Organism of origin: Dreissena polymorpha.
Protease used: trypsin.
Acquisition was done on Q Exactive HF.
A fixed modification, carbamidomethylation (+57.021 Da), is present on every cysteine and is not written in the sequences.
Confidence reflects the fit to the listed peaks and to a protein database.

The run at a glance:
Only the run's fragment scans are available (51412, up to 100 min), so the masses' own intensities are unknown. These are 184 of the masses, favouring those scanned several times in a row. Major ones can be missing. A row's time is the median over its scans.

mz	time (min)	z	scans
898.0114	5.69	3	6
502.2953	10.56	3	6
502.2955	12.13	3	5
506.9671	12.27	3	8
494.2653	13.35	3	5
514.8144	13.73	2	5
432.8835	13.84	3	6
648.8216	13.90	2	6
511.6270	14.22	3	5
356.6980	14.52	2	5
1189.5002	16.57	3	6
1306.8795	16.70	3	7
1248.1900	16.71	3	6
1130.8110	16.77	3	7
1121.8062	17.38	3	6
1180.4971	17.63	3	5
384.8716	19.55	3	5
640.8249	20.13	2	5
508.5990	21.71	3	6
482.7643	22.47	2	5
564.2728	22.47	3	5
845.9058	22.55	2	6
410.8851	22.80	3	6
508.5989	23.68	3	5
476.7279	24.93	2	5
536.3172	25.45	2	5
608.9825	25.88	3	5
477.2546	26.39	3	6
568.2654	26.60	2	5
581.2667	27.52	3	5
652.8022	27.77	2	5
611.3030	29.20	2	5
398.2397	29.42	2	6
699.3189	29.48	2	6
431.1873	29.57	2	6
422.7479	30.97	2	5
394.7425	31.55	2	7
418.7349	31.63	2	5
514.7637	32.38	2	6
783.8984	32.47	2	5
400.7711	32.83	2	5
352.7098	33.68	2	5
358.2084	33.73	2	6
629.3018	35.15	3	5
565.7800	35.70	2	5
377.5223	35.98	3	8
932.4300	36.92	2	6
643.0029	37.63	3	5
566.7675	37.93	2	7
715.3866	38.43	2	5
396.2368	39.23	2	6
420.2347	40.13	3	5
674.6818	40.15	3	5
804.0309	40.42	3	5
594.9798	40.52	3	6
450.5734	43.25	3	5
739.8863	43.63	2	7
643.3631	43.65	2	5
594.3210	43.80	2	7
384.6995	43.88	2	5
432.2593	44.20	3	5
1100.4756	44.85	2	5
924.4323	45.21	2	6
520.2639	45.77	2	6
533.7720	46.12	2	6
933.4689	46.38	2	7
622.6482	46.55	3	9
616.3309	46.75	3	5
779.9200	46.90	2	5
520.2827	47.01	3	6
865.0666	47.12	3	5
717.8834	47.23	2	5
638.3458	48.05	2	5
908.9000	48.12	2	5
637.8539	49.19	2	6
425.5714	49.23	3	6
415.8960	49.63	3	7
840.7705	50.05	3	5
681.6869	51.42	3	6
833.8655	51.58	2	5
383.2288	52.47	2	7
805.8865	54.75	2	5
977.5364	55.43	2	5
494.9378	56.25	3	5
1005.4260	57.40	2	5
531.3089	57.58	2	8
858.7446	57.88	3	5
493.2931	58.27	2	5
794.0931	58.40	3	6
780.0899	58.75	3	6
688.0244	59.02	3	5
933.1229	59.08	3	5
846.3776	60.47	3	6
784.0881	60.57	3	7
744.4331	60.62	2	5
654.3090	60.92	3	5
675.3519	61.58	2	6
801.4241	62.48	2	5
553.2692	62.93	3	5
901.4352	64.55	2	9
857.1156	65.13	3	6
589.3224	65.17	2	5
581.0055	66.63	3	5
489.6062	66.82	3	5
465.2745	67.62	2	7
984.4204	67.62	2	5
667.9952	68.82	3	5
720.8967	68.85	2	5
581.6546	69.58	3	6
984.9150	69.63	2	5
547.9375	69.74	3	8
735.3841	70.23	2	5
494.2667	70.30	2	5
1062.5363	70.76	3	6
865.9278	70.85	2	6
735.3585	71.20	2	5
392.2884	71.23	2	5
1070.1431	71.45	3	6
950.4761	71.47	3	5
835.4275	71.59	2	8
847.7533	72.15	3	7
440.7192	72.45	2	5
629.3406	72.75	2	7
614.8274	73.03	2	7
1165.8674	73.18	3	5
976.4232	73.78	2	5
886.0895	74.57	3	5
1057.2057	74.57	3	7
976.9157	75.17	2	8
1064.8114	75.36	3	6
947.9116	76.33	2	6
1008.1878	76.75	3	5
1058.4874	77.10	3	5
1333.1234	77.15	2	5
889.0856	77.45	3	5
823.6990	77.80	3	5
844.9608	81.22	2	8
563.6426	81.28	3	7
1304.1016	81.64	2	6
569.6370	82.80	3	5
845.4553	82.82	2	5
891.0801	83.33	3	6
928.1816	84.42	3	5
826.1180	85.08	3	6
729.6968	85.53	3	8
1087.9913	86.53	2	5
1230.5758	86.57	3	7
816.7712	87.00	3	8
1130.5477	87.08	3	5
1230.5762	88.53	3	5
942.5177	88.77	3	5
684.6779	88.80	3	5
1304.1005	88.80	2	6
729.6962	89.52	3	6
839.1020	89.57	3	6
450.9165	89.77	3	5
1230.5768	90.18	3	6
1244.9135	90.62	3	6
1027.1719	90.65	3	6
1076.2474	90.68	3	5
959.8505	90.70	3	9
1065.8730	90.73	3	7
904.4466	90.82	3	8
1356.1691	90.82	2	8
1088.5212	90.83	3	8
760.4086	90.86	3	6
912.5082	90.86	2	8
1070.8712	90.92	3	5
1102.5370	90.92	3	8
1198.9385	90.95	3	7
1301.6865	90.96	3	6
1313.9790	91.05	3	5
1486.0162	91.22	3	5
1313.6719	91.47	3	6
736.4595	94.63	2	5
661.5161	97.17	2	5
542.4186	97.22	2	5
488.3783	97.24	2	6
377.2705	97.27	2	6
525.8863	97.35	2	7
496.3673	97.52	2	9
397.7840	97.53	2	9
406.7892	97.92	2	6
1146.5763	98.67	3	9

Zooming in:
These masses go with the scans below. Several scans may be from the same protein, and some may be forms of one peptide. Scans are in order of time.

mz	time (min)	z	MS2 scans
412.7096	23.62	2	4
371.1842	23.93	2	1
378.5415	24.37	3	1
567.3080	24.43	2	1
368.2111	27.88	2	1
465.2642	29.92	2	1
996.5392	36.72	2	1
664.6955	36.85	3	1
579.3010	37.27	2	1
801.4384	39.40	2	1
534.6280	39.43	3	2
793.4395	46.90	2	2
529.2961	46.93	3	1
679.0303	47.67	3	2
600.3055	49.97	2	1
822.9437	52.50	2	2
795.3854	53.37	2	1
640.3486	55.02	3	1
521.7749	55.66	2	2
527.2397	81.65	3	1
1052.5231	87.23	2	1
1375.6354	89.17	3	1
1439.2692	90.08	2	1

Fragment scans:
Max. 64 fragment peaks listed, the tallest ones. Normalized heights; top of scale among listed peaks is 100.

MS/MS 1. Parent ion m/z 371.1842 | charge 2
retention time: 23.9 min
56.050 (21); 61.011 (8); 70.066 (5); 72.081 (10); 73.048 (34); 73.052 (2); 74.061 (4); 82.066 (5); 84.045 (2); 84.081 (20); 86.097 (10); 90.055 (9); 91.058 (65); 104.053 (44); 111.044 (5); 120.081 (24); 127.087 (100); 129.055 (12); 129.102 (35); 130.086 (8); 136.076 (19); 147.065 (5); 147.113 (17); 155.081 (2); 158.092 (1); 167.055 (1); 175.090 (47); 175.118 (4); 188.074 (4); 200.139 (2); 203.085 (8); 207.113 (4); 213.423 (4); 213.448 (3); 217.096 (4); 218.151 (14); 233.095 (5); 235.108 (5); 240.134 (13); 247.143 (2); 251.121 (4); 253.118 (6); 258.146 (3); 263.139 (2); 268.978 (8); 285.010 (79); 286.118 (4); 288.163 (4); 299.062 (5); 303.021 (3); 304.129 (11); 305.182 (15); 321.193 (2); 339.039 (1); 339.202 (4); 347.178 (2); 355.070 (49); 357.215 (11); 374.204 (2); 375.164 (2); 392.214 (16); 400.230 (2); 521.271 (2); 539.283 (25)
First choice: AMFSSAK, 99%
Fragment matches:
m/z 84.081: Imm-K-NH3
m/z 104.053: Imm-M
m/z 120.081: Imm-F
m/z 129.102: y1-H2O
m/z 130.086: y1-NH3
m/z 147.113: y1
m/z 175.090: a2
m/z 200.139: y2-H2O
m/z 203.085: b2
m/z 218.151: y2
m/z 305.182: y3
m/z 374.204: y4-H2O
m/z 392.214: y4
m/z 521.271: y5-H2O
m/z 539.283: y5

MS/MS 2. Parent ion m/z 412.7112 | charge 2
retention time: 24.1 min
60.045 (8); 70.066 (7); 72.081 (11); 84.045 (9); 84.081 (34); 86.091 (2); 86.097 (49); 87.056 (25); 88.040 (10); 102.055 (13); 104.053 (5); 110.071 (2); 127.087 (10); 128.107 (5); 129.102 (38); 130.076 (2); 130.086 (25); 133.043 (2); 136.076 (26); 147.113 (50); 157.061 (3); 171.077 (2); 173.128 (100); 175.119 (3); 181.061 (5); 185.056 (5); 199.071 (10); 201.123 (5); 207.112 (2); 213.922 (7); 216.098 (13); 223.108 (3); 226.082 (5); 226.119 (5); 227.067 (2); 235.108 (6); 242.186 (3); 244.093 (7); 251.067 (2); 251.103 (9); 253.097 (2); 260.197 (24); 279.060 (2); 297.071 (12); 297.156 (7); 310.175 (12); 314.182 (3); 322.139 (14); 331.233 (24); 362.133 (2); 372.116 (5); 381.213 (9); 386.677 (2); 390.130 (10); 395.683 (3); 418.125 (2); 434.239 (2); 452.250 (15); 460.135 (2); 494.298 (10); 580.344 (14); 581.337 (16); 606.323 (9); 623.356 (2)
First choice: NESYALK, 85%
Fragment matches:
m/z 60.045: Imm-S
m/z 84.045: Imm-E-H2O
m/z 84.081: Imm-K-NH3
m/z 86.097: Imm-L/I
m/z 87.056: a1
m/z 102.055: Imm-E
m/z 129.102: y1-H2O
m/z 130.086: y1-NH3
m/z 136.076: Imm-Y
m/z 147.113: y1
m/z 216.098: a2
m/z 226.082: b2-H2O
m/z 227.067: b2-NH3
m/z 242.186: y2-H2O
m/z 244.093: b2
m/z 260.197: y2
m/z 322.139: int(SYA)
m/z 331.233: y3
m/z 494.298: y4

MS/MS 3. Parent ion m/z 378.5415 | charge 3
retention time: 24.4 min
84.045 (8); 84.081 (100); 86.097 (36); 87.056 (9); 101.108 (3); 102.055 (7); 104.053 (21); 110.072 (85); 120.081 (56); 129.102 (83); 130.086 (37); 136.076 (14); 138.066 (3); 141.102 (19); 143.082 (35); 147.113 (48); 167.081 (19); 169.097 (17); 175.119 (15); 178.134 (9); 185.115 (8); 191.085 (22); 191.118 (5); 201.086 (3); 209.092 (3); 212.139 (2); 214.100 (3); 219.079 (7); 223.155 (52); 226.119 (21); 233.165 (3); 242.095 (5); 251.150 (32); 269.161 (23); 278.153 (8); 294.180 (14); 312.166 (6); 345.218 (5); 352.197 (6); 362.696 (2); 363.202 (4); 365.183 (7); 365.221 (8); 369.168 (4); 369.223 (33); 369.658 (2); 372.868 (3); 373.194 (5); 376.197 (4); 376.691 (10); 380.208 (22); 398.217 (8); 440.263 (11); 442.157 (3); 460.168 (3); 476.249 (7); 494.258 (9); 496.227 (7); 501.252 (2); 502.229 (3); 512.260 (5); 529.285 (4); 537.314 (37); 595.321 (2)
First choice: HIFNKEAFK, 99%
Fragment matches:
m/z 84.045: Imm-E-H2O
m/z 84.081: Imm-K-NH3
m/z 86.097: Imm-L/I
m/z 87.056: Imm-N
m/z 101.108: Imm-K
m/z 102.055: Imm-E
m/z 110.072: Imm-H
m/z 120.081: Imm-F
m/z 129.102: y1-H2O
m/z 130.086: y1-NH3
m/z 147.113: y1
m/z 201.086: int(EA)
m/z 223.155: a2
m/z 251.150: b2
m/z 294.180: y2
m/z 312.166: b5-NH3^2
m/z 365.221: y3
m/z 372.868: precursor-NH3^3
m/z 376.197: b6-H2O^2
m/z 376.691: b6-NH3^2
m/z 380.208: b3-H2O
m/z 398.217: b3
m/z 476.249: y4-H2O
m/z 494.258: y4
m/z 512.260: b4

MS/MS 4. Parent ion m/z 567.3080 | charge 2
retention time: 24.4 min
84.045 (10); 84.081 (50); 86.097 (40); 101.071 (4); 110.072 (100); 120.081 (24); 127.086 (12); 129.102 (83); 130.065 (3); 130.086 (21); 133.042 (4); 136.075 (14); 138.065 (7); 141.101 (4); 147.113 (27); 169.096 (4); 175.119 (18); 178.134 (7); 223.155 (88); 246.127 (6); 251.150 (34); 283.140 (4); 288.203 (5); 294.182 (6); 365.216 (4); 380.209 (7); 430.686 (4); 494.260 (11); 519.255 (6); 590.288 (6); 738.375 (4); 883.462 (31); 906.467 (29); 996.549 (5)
Same neutral mass as scan 3, at another charge and at about the same time. The peaks in common include that scan's b2, y1, y2, y3 and y4.
First choice: HIFNKEAFK, 99%
Fragment matches:
m/z 84.045: Imm-E-H2O
m/z 84.081: Imm-K-NH3
m/z 86.097: Imm-L/I
m/z 110.072: Imm-H
m/z 120.081: Imm-F
m/z 129.102: y1-H2O
m/z 130.086: y1-NH3
m/z 147.113: y1
m/z 223.155: a2
m/z 251.150: b2
m/z 294.182: y2
m/z 365.216: y3
m/z 380.209: b3-H2O
m/z 494.260: y4
m/z 519.255: int(FNKE)
m/z 883.462: y7
m/z 996.549: y8

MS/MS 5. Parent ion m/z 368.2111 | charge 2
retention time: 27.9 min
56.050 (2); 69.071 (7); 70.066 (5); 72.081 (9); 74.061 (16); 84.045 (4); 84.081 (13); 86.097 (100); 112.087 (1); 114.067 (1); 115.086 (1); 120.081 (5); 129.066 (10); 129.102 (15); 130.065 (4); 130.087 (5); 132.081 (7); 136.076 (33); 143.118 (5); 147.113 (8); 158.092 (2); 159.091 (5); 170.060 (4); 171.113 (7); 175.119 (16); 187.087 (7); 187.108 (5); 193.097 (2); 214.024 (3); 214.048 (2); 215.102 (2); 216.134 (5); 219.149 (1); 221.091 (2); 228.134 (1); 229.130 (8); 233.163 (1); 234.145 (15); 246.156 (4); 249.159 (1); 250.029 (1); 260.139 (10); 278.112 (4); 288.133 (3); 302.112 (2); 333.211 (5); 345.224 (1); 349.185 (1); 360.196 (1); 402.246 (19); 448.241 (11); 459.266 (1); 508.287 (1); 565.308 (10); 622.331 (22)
First choice: IGYGVAR, 99%
Fragment matches:
m/z 72.081: Imm-V
m/z 86.097: Imm-L/I
m/z 112.087: Imm-R-NH3
m/z 136.076: Imm-Y
m/z 143.118: a2
m/z 158.092: y1-NH3
m/z 171.113: b2
m/z 175.119: y1
m/z 193.097: int(GY-CO)
m/z 221.091: int(GY)
m/z 228.134: int(GVA)
m/z 229.130: y2-NH3
m/z 246.156: y2
m/z 278.112: int(GYG)
m/z 345.224: y3
m/z 402.246: y4
m/z 565.308: y5
m/z 622.331: y6

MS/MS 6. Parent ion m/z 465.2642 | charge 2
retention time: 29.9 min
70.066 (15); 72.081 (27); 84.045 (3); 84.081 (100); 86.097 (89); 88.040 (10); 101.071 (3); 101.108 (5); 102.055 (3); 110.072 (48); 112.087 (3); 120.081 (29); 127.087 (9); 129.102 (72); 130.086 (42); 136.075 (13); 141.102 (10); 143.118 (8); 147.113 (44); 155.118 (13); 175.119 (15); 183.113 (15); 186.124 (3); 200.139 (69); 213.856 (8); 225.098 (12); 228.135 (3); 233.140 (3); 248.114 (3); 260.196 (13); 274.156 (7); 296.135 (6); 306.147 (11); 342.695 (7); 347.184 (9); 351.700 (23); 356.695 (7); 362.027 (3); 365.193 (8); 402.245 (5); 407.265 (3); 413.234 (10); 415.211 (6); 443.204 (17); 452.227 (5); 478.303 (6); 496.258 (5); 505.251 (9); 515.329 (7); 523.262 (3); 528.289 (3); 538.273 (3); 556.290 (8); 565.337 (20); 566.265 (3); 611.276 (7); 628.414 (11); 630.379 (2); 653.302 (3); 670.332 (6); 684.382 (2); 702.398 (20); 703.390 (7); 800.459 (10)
First choice: NIHSAFLK, 99%
Fragment matches:
m/z 84.081: Imm-K-NH3
m/z 86.097: Imm-L/I
m/z 101.108: Imm-K
m/z 110.072: Imm-H
m/z 120.081: Imm-F
m/z 129.102: y1-H2O
m/z 130.086: y1-NH3
m/z 147.113: y1
m/z 200.139: a2
m/z 225.098: int(HS)
m/z 228.135: b2
m/z 260.196: y2
m/z 296.135: int(HSA)
m/z 306.147: int(SAF)
m/z 342.695: y6-H2O^2
m/z 347.184: b3-H2O
m/z 351.700: y6^2
m/z 365.193: b3
m/z 407.265: y3
m/z 443.204: int(HSAF)
m/z 452.227: b4
m/z 478.303: y4
m/z 505.251: b5-H2O
m/z 523.262: b5
m/z 565.337: y5
m/z 653.302: b6-NH3
m/z 670.332: b6
m/z 684.382: y6-H2O
m/z 702.398: y6

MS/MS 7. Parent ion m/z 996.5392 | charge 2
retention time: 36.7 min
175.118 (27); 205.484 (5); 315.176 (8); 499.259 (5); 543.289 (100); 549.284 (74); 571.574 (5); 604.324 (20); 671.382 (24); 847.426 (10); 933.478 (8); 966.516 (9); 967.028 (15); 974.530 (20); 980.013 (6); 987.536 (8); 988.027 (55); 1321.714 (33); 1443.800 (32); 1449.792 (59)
First choice: TGRLDKPYKGVIDCTLR, 90%
Fragment matches:
m/z 175.118: y1
m/z 315.176: b3
m/z 543.289: b5
m/z 549.284: y4
m/z 671.382: b6
m/z 933.478: y8
m/z 987.536: precursor-H2O^2
m/z 988.027: precursor-NH3^2
m/z 1321.714: y11
m/z 1443.800: b13
m/z 1449.792: y12

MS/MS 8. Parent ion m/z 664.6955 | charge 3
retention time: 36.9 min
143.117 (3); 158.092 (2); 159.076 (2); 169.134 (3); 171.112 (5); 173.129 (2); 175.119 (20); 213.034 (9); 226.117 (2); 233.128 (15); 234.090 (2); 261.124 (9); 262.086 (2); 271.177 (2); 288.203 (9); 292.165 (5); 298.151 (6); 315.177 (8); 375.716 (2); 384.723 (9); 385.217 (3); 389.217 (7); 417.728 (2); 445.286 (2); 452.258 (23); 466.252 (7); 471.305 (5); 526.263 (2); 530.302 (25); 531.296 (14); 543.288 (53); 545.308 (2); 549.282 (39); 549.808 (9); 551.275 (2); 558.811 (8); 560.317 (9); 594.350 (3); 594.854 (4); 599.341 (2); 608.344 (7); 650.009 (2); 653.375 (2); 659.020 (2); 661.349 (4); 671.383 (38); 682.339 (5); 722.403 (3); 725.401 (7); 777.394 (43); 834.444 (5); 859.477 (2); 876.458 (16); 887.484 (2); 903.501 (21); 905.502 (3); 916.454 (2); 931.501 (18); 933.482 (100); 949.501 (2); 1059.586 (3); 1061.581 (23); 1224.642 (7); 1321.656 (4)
Same neutral mass as scan 7, at another charge and at about the same time. Recurring here: that scan's b3, b5, b6, y1, y4 and y8.
First choice: TGRLDKPYKGVIDCTLR, 99%
Fragment matches:
m/z 158.092: b3^2
m/z 159.076: b2
m/z 175.119: y1
m/z 233.128: int(PY-CO)
m/z 234.090: int(CT-CO)
m/z 261.124: int(PY)
m/z 262.086: int(CT)
m/z 271.177: y2-NH3
m/z 288.203: y2
m/z 292.165: int(YK)
m/z 298.151: b3-NH3
m/z 315.177: b3
m/z 375.716: b7-H2O^2
m/z 384.723: b7^2
m/z 385.217: int(RLD)
m/z 389.217: int(KPY)
m/z 466.252: b8^2
m/z 526.263: b5-NH3
m/z 530.302: b9^2
m/z 531.296: y9^2
m/z 543.288: b5
m/z 545.308: int(PYKGV)
m/z 549.282: y4
m/z 549.808: b10-H2O^2
m/z 558.811: b10^2
m/z 599.341: b11-H2O^2
m/z 608.344: b11^2
m/z 653.375: b6-H2O
m/z 659.020: precursor-NH3^3
m/z 661.349: y11^2
m/z 671.383: b6
m/z 722.403: b13^2
m/z 725.401: y12^2
m/z 777.394: y6
m/z 876.458: y7
m/z 903.501: a8
m/z 916.454: y8-NH3
m/z 931.501: b8
m/z 933.482: y8
m/z 1059.586: b9
m/z 1061.581: y9
m/z 1224.642: y10

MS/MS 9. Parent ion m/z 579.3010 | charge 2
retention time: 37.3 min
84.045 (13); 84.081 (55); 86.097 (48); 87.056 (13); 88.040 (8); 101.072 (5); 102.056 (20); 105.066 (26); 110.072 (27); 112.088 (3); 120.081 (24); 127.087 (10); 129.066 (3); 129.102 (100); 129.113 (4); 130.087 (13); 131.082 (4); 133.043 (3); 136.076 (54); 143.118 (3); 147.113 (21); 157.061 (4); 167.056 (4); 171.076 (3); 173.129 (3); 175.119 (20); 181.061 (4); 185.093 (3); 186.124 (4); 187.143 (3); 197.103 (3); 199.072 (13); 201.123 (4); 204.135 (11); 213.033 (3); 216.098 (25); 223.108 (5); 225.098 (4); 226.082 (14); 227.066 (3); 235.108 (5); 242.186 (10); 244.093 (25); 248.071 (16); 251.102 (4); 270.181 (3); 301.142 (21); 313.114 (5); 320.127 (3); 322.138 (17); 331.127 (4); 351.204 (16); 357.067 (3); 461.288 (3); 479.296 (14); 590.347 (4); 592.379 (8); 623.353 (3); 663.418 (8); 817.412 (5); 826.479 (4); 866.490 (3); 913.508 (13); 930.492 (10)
First choice: NESYALKFGK isolated at M+1, 90%
Fragment matches:
m/z 84.045: Imm-E-H2O
m/z 84.081: Imm-K-NH3
m/z 86.097: Imm-L/I
m/z 87.056: a1
m/z 102.056: Imm-E
m/z 120.081: Imm-F
m/z 129.102: y1-H2O
m/z 130.087: y1-NH3
m/z 136.076: Imm-Y
m/z 147.113: y1
m/z 186.124: y2-H2O
m/z 204.135: y2
m/z 216.098: a2
m/z 223.108: int(SY-CO)
m/z 226.082: b2-H2O
m/z 227.066: b2-NH3
m/z 235.108: int(YA)
m/z 242.186: int(LK)
m/z 244.093: b2
m/z 251.102: int(SY)
m/z 313.114: b3-H2O
m/z 322.138: int(SYA)
m/z 331.127: b3
m/z 351.204: y3
m/z 461.288: y4-H2O
m/z 479.296: y4
m/z 592.379: y5
m/z 663.418: y6
m/z 826.479: y7
m/z 913.508: y8

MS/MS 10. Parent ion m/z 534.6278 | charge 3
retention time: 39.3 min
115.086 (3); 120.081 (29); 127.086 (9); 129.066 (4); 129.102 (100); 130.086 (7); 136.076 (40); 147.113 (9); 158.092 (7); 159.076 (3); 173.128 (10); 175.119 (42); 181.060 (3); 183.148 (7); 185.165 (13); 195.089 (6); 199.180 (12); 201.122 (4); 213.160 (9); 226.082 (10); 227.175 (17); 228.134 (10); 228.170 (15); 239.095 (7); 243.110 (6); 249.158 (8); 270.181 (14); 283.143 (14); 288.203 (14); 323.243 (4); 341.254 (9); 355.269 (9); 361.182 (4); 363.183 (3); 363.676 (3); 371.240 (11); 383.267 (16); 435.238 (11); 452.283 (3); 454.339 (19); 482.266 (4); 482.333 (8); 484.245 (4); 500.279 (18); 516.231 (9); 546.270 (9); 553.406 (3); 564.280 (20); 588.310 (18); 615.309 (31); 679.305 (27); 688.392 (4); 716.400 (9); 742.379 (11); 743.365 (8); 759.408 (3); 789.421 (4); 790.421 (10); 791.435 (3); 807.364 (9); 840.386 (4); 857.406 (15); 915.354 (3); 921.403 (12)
First choice: VKLLVQNQDEM(+15.99)IR, 99%
Fragment matches:
m/z 158.092: y1-NH3
m/z 175.119: y1
m/z 228.170: b2
m/z 288.203: y2
m/z 323.243: b3-H2O
m/z 341.254: b3
m/z 355.269: int(KLL)
m/z 371.240: y3-CH4SO
m/z 435.238: y3
m/z 454.339: b4
m/z 500.279: y4-CH4SO
m/z 516.231: y8-H2O^2
m/z 546.270: y4-H2O
m/z 553.406: b5
m/z 564.280: y4
m/z 615.309: y5-CH4SO
m/z 679.305: y5
m/z 743.365: y6-CH4SO
m/z 807.364: y6
m/z 857.406: y7-CH4SO
m/z 921.403: y7

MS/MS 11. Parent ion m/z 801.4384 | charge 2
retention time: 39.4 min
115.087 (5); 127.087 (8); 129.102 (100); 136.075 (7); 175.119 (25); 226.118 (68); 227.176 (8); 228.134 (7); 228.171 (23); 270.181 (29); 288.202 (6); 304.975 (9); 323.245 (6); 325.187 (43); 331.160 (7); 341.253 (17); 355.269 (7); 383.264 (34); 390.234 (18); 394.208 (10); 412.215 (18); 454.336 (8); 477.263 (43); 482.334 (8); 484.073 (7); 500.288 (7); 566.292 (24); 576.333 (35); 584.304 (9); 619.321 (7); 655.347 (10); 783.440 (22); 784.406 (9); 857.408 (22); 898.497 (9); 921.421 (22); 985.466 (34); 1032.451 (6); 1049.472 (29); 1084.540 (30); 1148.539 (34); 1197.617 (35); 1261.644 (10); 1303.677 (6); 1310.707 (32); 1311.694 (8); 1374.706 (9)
Same neutral mass as scan 10, at another charge and at about the same time. The peaks in common include that scan's b2, b3, b4, y1, y2 and y7.
First choice: VKLLVQNQDEM(+15.99)IR, 98%
Fragment matches:
m/z 175.119: y1
m/z 228.171: b2
m/z 288.202: y2
m/z 323.245: b3-H2O
m/z 341.253: b3
m/z 355.269: int(KLL)
m/z 454.336: b4
m/z 857.408: y7-CH4SO
m/z 921.421: y7
m/z 985.466: y8-CH4SO
m/z 1032.451: y8-NH3
m/z 1049.472: y8
m/z 1084.540: y9-CH4SO
m/z 1148.539: y9
m/z 1197.617: y10-CH4SO
m/z 1261.644: y10
m/z 1310.707: y11-CH4SO
m/z 1374.706: y11

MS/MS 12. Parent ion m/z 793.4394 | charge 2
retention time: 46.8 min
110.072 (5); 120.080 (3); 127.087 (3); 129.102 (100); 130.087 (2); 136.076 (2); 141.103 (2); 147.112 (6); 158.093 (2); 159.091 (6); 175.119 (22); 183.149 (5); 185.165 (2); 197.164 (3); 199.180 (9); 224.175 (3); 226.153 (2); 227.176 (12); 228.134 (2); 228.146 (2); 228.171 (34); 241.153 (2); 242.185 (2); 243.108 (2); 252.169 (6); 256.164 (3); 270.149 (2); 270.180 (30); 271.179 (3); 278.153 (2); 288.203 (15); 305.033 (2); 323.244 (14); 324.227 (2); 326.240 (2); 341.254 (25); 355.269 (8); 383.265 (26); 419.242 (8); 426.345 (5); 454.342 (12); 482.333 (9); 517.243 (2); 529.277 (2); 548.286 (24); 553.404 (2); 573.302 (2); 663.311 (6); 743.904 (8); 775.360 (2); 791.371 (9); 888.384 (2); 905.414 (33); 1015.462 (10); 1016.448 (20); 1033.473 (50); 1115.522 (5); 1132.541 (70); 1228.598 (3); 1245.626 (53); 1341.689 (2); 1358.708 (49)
Against scan 10, the neutral mass is about 16.00 Da lighter. Shared peaks include that scan's b2, b3, b4, b5, y1 and y2. Shifted by that mass: that scan's y3 to 419.242, y4 to 548.286, y5 to 663.311, y6 to 791.371, y7 to 905.414.
First choice: VKLLVQNQDEMIR, 99%
Fragment matches:
m/z 158.093: y1-NH3
m/z 175.119: y1
m/z 199.180: int(LL-CO)
m/z 227.176: int(LL)
m/z 228.134: int(VQ)
m/z 228.171: b2
m/z 242.185: int(KL)
m/z 243.108: int(QN)
m/z 271.179: y2-NH3
m/z 288.203: y2
m/z 323.244: b3-H2O
m/z 324.227: b3-NH3
m/z 341.254: b3
m/z 355.269: int(KLL)
m/z 419.242: y3
m/z 426.345: a4
m/z 454.342: b4
m/z 517.243: y8^2
m/z 548.286: y4
m/z 553.404: b5
m/z 663.311: y5
m/z 743.904: y12^2
m/z 791.371: y6
m/z 888.384: y7-NH3
m/z 905.414: y7
m/z 1015.462: y8-H2O
m/z 1016.448: y8-NH3
m/z 1033.473: y8
m/z 1115.522: y9-NH3
m/z 1132.541: y9
m/z 1228.598: y10-NH3
m/z 1245.626: y10
m/z 1341.689: y11-NH3
m/z 1358.708: y11

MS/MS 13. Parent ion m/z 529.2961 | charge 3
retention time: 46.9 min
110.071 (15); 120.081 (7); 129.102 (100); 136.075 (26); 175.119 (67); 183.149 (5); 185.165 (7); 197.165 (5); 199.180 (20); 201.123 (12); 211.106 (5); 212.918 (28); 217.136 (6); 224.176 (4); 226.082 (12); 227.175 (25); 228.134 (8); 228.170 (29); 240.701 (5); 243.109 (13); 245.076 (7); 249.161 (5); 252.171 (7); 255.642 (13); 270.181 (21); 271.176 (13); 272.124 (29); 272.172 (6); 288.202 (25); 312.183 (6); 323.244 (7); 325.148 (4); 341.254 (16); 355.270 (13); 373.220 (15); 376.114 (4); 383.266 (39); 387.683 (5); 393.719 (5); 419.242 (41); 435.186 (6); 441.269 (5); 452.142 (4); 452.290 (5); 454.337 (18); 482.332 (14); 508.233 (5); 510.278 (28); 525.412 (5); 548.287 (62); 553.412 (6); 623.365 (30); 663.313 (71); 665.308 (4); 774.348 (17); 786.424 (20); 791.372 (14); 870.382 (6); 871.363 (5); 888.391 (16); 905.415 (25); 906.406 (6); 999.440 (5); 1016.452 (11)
Same neutral mass as scan 12, at another charge and at about the same time. The peaks in common include scan 12's b5, y1, y2, y3, y4, y5, y6 and y7.
First choice: VKLLVQNQDEMIR, 99%
Fragment matches:
m/z 175.119: y1
m/z 199.180: int(LL-CO)
m/z 227.175: int(LL)
m/z 228.134: int(VQ)
m/z 228.170: b2
m/z 243.109: int(QN)
m/z 245.076: int(DE)
m/z 271.176: y2-NH3
m/z 288.202: y2
m/z 323.244: b3-H2O
m/z 341.254: b3
m/z 355.270: int(KLL)
m/z 419.242: y3
m/z 454.337: b4
m/z 508.233: y8-H2O^2
m/z 525.412: a5
m/z 548.287: y4
m/z 553.412: b5
m/z 663.313: y5
m/z 774.348: y6-NH3
m/z 791.372: y6
m/z 888.391: y7-NH3
m/z 905.415: y7
m/z 1016.452: y8-NH3

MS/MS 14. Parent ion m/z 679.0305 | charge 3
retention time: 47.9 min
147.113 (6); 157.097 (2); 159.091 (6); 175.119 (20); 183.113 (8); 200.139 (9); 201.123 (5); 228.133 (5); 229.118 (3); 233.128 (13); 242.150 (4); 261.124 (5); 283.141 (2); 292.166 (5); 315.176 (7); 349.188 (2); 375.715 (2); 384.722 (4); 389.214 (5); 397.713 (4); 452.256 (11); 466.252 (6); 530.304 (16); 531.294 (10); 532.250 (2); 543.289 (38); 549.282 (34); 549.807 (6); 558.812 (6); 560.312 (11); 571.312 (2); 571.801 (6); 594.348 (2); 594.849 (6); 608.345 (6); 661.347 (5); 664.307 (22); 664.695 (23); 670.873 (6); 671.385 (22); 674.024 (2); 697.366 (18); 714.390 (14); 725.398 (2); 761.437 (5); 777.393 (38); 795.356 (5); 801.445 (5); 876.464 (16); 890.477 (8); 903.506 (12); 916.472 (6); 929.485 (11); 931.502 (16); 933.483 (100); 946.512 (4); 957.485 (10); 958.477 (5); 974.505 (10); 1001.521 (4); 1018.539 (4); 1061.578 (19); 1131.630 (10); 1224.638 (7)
Against scan 8, the neutral mass is about 43.00 Da heavier. The peaks in common include scan 8's y4, y6, y7, y8, y9, y9^2, y10 and y11^2. Moved by the same mass: scan 8's b6 to 714.390, b8 to 974.505.
First choice: TGRLDK(+43.01)PYKGVIDCTLR, 90%
Fragment matches:
m/z 157.097: int(GV)
m/z 175.119: y1
m/z 201.123: int(LD-CO)
m/z 229.118: int(LD)
m/z 233.128: int(PY-CO)
m/z 261.124: int(PY)
m/z 292.166: int(YK)
m/z 315.176: b3
m/z 349.188: b6-NH3^2
m/z 397.713: b7-NH3^2
m/z 531.294: y9^2
m/z 532.250: y4-NH3
m/z 543.289: b5
m/z 549.282: y4
m/z 571.312: b10-H2O^2
m/z 571.801: b10-NH3^2
m/z 661.347: y11^2
m/z 664.307: y5
m/z 697.366: b6-NH3
m/z 714.390: b6
m/z 777.393: y6
m/z 876.464: y7
m/z 933.483: y8
m/z 946.512: a8
m/z 957.485: b8-NH3
m/z 974.505: b8
m/z 1061.578: y9
m/z 1224.638: y10

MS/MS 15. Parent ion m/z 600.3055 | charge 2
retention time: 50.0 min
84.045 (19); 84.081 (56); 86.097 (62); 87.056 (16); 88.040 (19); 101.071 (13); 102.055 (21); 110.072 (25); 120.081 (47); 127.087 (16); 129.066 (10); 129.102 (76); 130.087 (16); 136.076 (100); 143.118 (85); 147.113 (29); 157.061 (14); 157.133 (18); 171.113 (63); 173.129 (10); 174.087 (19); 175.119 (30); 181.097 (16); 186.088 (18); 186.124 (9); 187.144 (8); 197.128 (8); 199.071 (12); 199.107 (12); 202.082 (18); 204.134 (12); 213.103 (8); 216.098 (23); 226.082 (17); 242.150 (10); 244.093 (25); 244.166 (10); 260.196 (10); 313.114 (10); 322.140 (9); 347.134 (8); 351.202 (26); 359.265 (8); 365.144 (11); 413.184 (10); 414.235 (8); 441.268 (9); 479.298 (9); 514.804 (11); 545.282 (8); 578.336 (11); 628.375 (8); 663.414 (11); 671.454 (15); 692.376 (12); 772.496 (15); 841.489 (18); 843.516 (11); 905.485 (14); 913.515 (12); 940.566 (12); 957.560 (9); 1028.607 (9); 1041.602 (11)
First choice: not identified

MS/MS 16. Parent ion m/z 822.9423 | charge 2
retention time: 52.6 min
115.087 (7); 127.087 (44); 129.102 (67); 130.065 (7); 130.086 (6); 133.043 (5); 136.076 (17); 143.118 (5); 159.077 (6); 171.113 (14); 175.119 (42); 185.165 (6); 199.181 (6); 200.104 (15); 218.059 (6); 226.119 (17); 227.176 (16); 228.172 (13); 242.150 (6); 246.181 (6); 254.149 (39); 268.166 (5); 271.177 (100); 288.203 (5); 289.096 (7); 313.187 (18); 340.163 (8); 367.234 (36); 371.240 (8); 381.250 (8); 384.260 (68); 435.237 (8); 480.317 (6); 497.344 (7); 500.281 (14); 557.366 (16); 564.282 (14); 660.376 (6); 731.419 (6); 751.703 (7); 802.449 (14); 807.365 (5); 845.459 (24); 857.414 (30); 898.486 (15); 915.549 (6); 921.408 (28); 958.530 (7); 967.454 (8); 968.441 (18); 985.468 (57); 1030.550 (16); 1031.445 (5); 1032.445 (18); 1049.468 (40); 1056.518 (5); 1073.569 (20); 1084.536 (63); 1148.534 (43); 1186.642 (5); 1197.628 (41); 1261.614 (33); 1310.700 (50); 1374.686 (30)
Relative to scan 11, the neutral mass is about 43.01 Da heavier. Shared peaks include that scan's y1, y2, y7, y8 and y9. Moved by the same mass: that scan's b2 to 271.177, b3 to 384.260, b4 to 497.344.
First choice: VK(+43.01)LLVQNQDEM(+15.99)IR, 80%; (+43.01)-VKLLVQNQDEM(+15.99)IR, 10%
Fragment matches (best match):
m/z 175.119: y1
m/z 199.181: int(LL-CO)
m/z 227.176: int(LL)
m/z 254.149: b2-NH3
m/z 271.177: b2
m/z 288.203: y2
m/z 367.234: b3-NH3
m/z 371.240: y3-CH4SO
m/z 384.260: b3
m/z 435.237: y3
m/z 480.317: b4-NH3
m/z 497.344: b4
m/z 500.281: y4-CH4SO
m/z 564.282: y4
m/z 807.365: y6
m/z 857.414: y7-CH4SO
m/z 921.408: y7
m/z 985.468: y8-CH4SO
m/z 1032.445: y8-NH3
m/z 1049.468: y8
m/z 1084.536: y9-CH4SO
m/z 1148.534: y9
m/z 1197.628: y10-CH4SO
m/z 1261.614: y10
m/z 1310.700: y11-CH4SO

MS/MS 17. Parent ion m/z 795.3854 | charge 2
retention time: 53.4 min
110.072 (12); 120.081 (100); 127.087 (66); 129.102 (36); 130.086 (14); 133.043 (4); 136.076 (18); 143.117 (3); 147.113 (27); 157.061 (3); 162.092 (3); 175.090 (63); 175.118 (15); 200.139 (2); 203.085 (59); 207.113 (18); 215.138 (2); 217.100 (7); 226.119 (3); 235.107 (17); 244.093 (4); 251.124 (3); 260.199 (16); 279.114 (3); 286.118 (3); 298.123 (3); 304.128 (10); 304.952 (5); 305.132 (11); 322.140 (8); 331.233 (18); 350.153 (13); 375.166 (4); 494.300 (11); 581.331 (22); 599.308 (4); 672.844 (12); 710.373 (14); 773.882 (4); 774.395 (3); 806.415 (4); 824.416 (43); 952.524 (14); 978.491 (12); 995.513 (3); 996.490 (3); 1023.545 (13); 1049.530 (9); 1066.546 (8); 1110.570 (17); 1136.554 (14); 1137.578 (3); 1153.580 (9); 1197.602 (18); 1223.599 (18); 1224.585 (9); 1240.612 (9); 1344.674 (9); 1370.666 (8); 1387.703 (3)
Compared with scan 2, the neutral mass is about 765.35 Da heavier. Recurring here: scan 2's y1, y2, y3 and y4.
First choice: AMFSSAK(+43.01)NESYALK, 90%
Fragment matches:
m/z 120.081: Imm-F
m/z 129.102: y1-H2O
m/z 130.086: y1-NH3
m/z 136.076: Imm-Y
m/z 147.113: y1
m/z 175.090: a2
m/z 203.085: b2
m/z 207.113: int(FS-CO)
m/z 235.107: int(FS)
m/z 244.093: int(NE)
m/z 260.199: y2
m/z 279.114: int(MF)
m/z 304.128: int(FSS-H2O)
m/z 322.140: int(FSS)
m/z 331.233: y3
m/z 350.153: b3
m/z 375.166: b7-NH3^2
m/z 494.300: y4
m/z 581.331: y5
m/z 710.373: y6
m/z 806.415: y7-H2O
m/z 824.416: y7
m/z 978.491: y8-NH3
m/z 995.513: y8
m/z 1049.530: y9-NH3
m/z 1066.546: y9
m/z 1136.554: y10-NH3
m/z 1153.580: y10
m/z 1223.599: y11-NH3
m/z 1240.612: y11
m/z 1370.666: y12-NH3
m/z 1387.703: y12

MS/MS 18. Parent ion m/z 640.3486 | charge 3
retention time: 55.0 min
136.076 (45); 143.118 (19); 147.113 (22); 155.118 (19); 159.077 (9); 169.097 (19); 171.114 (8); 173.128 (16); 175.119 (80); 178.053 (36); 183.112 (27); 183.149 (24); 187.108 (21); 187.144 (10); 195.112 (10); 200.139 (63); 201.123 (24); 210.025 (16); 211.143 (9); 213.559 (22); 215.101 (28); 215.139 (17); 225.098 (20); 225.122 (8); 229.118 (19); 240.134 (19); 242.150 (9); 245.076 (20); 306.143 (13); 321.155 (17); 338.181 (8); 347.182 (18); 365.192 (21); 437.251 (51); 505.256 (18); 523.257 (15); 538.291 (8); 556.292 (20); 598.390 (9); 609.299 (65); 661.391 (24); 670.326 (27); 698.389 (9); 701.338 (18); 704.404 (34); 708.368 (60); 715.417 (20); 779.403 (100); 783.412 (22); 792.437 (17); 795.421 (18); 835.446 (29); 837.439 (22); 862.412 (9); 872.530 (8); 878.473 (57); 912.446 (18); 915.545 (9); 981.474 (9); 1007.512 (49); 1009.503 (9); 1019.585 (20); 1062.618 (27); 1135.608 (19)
First choice: NIHSAFLKEVAVGDVYR isolated at M+1, 99%
Fragment matches:
m/z 136.076: Imm-Y
m/z 143.118: int(VA-CO)
m/z 159.077: int(SA)
m/z 171.114: int(VA)
m/z 175.119: y1
m/z 187.108: int(DV-CO)
m/z 200.139: a2
m/z 201.123: int(EV-CO)
m/z 215.101: int(DV)
m/z 225.098: int(HS)
m/z 229.118: int(EV)
m/z 306.143: int(SAF)
m/z 321.155: y2-NH3
m/z 338.181: y2
m/z 347.182: b3-H2O
m/z 365.192: b3
m/z 437.251: y3
m/z 505.256: b5-H2O
m/z 523.257: b5
m/z 609.299: y5
m/z 670.326: b6
m/z 698.389: y12^2
m/z 708.368: y6
m/z 779.403: y7
m/z 783.412: b7
m/z 837.439: y15-NH3^2
m/z 878.473: y8
m/z 1007.512: y9
m/z 1135.608: y10

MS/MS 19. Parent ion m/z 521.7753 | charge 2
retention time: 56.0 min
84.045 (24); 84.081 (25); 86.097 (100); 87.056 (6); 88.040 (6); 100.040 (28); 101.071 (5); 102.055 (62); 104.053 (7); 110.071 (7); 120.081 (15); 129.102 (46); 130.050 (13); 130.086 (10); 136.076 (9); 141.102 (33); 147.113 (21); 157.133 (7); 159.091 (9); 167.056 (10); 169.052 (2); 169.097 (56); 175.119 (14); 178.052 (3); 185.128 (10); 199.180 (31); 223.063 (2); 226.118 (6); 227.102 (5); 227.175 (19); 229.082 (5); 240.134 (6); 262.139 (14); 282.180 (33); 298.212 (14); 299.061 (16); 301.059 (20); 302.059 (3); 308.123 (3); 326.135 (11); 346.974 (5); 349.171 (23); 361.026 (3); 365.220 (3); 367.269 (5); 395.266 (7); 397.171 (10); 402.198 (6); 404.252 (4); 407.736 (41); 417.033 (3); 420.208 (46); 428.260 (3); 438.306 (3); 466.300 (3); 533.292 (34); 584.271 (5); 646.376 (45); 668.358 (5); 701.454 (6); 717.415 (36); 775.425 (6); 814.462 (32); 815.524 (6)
First choice: (+42.01)-GEPALIASDK, 99%
Fragment matches:
m/z 84.045: Imm-E-H2O
m/z 84.081: Imm-K-NH3
m/z 86.097: Imm-L/I
m/z 88.040: Imm-D
m/z 100.040: b1
m/z 102.055: Imm-E
m/z 129.102: y1-H2O
m/z 130.086: y1-NH3
m/z 141.102: int(PA-CO)
m/z 147.113: y1
m/z 157.133: int(AL-CO)
m/z 169.097: int(PA)
m/z 185.128: int(AL)
m/z 199.180: int(LI-CO)
m/z 227.102: int(EP)
m/z 227.175: int(LI)
m/z 229.082: b2
m/z 262.139: y2
m/z 282.180: int(PAL)
m/z 298.212: int(ALI)
m/z 308.123: b3-H2O
m/z 326.135: b3
m/z 349.171: y3
m/z 395.266: int(PALI)
m/z 397.171: b4
m/z 402.198: y4-H2O
m/z 407.736: y8^2
m/z 420.208: y4
m/z 466.300: int(PALIA)
m/z 533.292: y5
m/z 646.376: y6
m/z 717.415: y7
m/z 814.462: y8

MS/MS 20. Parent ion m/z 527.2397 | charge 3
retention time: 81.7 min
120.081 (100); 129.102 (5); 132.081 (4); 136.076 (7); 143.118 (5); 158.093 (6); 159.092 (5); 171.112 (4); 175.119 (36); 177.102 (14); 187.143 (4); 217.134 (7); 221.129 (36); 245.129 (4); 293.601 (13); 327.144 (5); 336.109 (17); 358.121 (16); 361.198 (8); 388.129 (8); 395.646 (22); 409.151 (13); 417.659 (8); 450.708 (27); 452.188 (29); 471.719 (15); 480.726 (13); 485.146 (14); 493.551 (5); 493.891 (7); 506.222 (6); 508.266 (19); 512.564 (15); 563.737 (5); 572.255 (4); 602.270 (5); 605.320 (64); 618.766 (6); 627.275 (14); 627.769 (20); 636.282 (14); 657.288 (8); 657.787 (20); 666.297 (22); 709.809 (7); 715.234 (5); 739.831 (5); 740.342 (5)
First choice: TFQNEGFLPFWR with a calcium ion in place of two protons (+37.947 Da); the site is not settled, 90%
Fragment matches:
m/z 120.081: Imm-F
m/z 158.093: y1-NH3
m/z 159.092: Imm-W
m/z 175.119: y1
m/z 217.134: int(PF-CO)
m/z 221.129: a2
m/z 245.129: int(PF)
m/z 361.198: y2
m/z 508.266: y3
m/z 602.270: y9^2
m/z 605.320: y4
m/z 657.288: y10-H2O^2
m/z 657.787: y10-NH3^2
m/z 666.297: y10^2
m/z 715.234: b6
m/z 739.831: y11^2

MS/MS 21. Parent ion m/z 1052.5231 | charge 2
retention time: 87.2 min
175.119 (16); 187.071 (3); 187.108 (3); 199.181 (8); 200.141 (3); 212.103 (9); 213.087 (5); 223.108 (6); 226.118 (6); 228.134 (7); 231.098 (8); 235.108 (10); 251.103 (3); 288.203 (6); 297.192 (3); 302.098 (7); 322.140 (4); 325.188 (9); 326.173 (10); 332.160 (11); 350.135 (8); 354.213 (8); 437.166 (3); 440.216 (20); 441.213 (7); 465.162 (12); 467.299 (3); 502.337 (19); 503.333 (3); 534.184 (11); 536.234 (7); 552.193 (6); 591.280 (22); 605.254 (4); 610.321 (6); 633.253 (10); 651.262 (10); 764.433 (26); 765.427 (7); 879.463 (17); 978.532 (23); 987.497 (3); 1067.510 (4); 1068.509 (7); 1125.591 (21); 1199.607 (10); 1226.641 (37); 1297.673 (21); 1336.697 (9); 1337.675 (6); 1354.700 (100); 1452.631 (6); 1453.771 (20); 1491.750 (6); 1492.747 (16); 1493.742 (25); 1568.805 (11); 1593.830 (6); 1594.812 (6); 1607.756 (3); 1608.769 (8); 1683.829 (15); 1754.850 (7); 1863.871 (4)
First choice: VSYADDVGATFVDFDTLLR, 90%
Fragment matches:
m/z 175.119: y1
m/z 187.071: int(AD)
m/z 187.108: b2
m/z 223.108: int(SY-CO)
m/z 228.134: int(VGA)
m/z 235.108: int(YA)
m/z 251.103: int(SY)
m/z 288.203: y2
m/z 302.098: int(ADD)
m/z 322.140: int(SYA)
m/z 332.160: b3-H2O
m/z 350.135: int(YAD)
m/z 437.166: int(SYAD)
m/z 465.162: int(YADD)
m/z 502.337: y4
m/z 536.234: b5
m/z 633.253: b6-H2O
m/z 651.262: b6
m/z 764.433: y6
m/z 879.463: y7
m/z 978.532: y8
m/z 1125.591: y9
m/z 1226.641: y10
m/z 1297.673: y11
m/z 1336.697: y12-H2O
m/z 1337.675: y12-NH3
m/z 1354.700: y12
m/z 1453.771: y13
m/z 1568.805: y14
m/z 1683.829: y15
m/z 1754.850: y16

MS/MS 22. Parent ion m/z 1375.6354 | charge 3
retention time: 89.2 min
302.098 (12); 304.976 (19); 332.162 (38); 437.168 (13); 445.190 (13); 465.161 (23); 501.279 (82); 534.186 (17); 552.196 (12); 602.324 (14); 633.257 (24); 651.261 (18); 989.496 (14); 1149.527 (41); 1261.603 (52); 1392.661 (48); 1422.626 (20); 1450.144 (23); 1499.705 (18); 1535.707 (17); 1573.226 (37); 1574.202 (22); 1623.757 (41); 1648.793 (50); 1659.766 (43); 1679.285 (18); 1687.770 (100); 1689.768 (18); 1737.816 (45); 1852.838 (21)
First choice: VSYADDVGATFVDFDTLLRDCDIICICCNLTPQTR isolated at M+1, 90%
Fragment matches:
m/z 302.098: int(ADD)
m/z 332.162: b3-H2O
m/z 437.168: int(SYAD)
m/z 465.161: int(YADD)
m/z 501.279: y4
m/z 602.324: y5
m/z 633.257: b6-H2O
m/z 651.261: b6
m/z 989.496: y8
m/z 1149.527: y9
m/z 1261.603: y20^2
m/z 1392.661: y22^2
m/z 1422.626: y11
m/z 1450.144: y23^2
m/z 1499.705: y24^2
m/z 1535.707: y12
m/z 1573.226: y25^2
m/z 1623.757: y26^2
m/z 1648.793: y13
m/z 1679.285: y28-NH3^2
m/z 1687.770: y28^2

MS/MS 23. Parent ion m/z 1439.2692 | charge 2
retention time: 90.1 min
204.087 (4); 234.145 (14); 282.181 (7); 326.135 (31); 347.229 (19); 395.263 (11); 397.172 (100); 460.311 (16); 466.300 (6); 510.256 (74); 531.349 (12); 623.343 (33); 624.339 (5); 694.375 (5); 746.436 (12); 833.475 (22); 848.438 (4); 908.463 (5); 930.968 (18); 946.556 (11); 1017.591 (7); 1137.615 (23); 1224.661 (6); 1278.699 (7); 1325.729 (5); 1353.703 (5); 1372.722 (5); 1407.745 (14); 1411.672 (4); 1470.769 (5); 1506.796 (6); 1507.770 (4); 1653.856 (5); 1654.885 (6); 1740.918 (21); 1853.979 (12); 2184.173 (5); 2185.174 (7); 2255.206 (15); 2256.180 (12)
Against scan 19, the neutral mass is about 1834.99 Da heavier. The peaks in common include scan 19's b3 and b4. Shifted by that mass: scan 19's y3 to 2184.173 (y21 here), y4 to 2255.206 (y22 here).
First choice: (+42.01)-GEPALIASDKISFVENFALSGSAAIISK, 99%
Fragment matches:
m/z 234.145: y2
m/z 282.181: int(PAL)
m/z 326.135: b3
m/z 347.229: y3
m/z 395.263: int(PALI)
m/z 397.172: b4
m/z 460.311: y4
m/z 466.300: int(PALIA)
m/z 510.256: b5
m/z 531.349: y5
m/z 623.343: b6
m/z 694.375: b7
m/z 746.436: y8
m/z 833.475: y9
m/z 848.438: b16-H2O^2
m/z 930.968: b17^2
m/z 946.556: y10
m/z 1017.591: y11
m/z 1137.615: b11
m/z 1224.661: b12
m/z 1278.699: y13
m/z 1353.703: b13-H2O
m/z 1407.745: y14
m/z 1470.769: b14
m/z 1506.796: y15
m/z 1653.856: y16
m/z 1740.918: y17
m/z 1853.979: y18
m/z 2184.173: y21
m/z 2185.174: y21 iso1
m/z 2255.206: y22

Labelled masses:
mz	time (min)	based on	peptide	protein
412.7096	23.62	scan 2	NESYALK	ADP/ATP translocase (A0A9D4RBM8)
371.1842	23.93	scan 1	AMFSSAK	ADP/ATP translocase (A0A9D4RBM8)
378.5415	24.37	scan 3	HIFNKEAFK	Glyoxylate reductase/hydroxypyruvate reductase (A0A9D4IZM8)
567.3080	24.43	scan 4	HIFNKEAFK	Glyoxylate reductase/hydroxypyruvate reductase (A0A9D4IZM8)
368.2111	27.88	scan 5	IGYGVAR	Glyoxylate reductase/hydroxypyruvate reductase (A0A9D4IZM8)
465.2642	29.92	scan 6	NIHSAFLK	Glyoxylate reductase/hydroxypyruvate reductase (A0A9D4IZM8)
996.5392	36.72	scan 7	TGRLDKPYKGVIDCTLR	ADP/ATP translocase (A0A9D4RBM8)
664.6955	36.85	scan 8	TGRLDKPYKGVIDCTLR	ADP/ATP translocase (A0A9D4RBM8)
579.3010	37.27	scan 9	NESYALKFGK isolated at M+1	ADP/ATP translocase (A0A9D4RBM8)
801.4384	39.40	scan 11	VKLLVQNQDEM(+15.99)IR	ADP/ATP translocase (A0A9D4RBM8)
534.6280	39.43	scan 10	VKLLVQNQDEM(+15.99)IR	ADP/ATP translocase (A0A9D4RBM8)
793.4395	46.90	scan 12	VKLLVQNQDEMIR	ADP/ATP translocase (A0A9D4RBM8)
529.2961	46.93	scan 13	VKLLVQNQDEMIR	ADP/ATP translocase (A0A9D4RBM8)
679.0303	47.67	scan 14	TGRLDK(+43.01)PYKGVIDCTLR	ADP/ATP translocase (A0A9D4RBM8)
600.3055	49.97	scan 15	no label	-
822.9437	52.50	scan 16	VK(+43.01)LLVQNQDEM(+15.99)IR (site uncertain)	ADP/ATP translocase (A0A9D4RBM8)
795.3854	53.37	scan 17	AMFSSAK(+43.01)NESYALK	ADP/ATP translocase (A0A9D4RBM8)
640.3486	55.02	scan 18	NIHSAFLKEVAVGDVYR isolated at M+1	Glyoxylate reductase/hydroxypyruvate reductase (A0A9D4IZM8)
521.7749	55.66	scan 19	(+42.01)-GEPALIASDK	ADP/ATP translocase (A0A9D4RBM8)
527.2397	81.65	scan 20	TFQNEGFLPFWR and a calcium ion in place of two protons (+37.947 Da), position not fixed by the fragments	ADP/ATP translocase (A0A9D4RBM8)
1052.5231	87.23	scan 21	VSYADDVGATFVDFDTLLR	Glyoxylate reductase/hydroxypyruvate reductase (A0A9D4IZM8)
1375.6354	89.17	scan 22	VSYADDVGATFVDFDTLLRDCDIICICCNLTPQTR isolated at M+1	Glyoxylate reductase/hydroxypyruvate reductase (A0A9D4IZM8)
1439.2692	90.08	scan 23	(+42.01)-GEPALIASDKISFVENFALSGSAAIISK	ADP/ATP translocase (A0A9D4RBM8)

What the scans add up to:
- Scans 1, 2, 7, 8, 9, 10, 11, 12, 13, 14, 16, 17, 19, 20 and 23: 9 peptides of ADP/ATP translocase (DPMN_023716, A0A9D4RBM8). These scans cover residues 2-29, 38-79 and 104-120 of its 310 residues.
- Scans 3, 4, 5, 6, 18, 21 and 22: 6 peptides of Glyoxylate reductase/hydroxypyruvate reductase (DPMN_168429, A0A9D4IZM8). These scans cover residues 162-168, 186-229 and 309-325 of its 325 residues.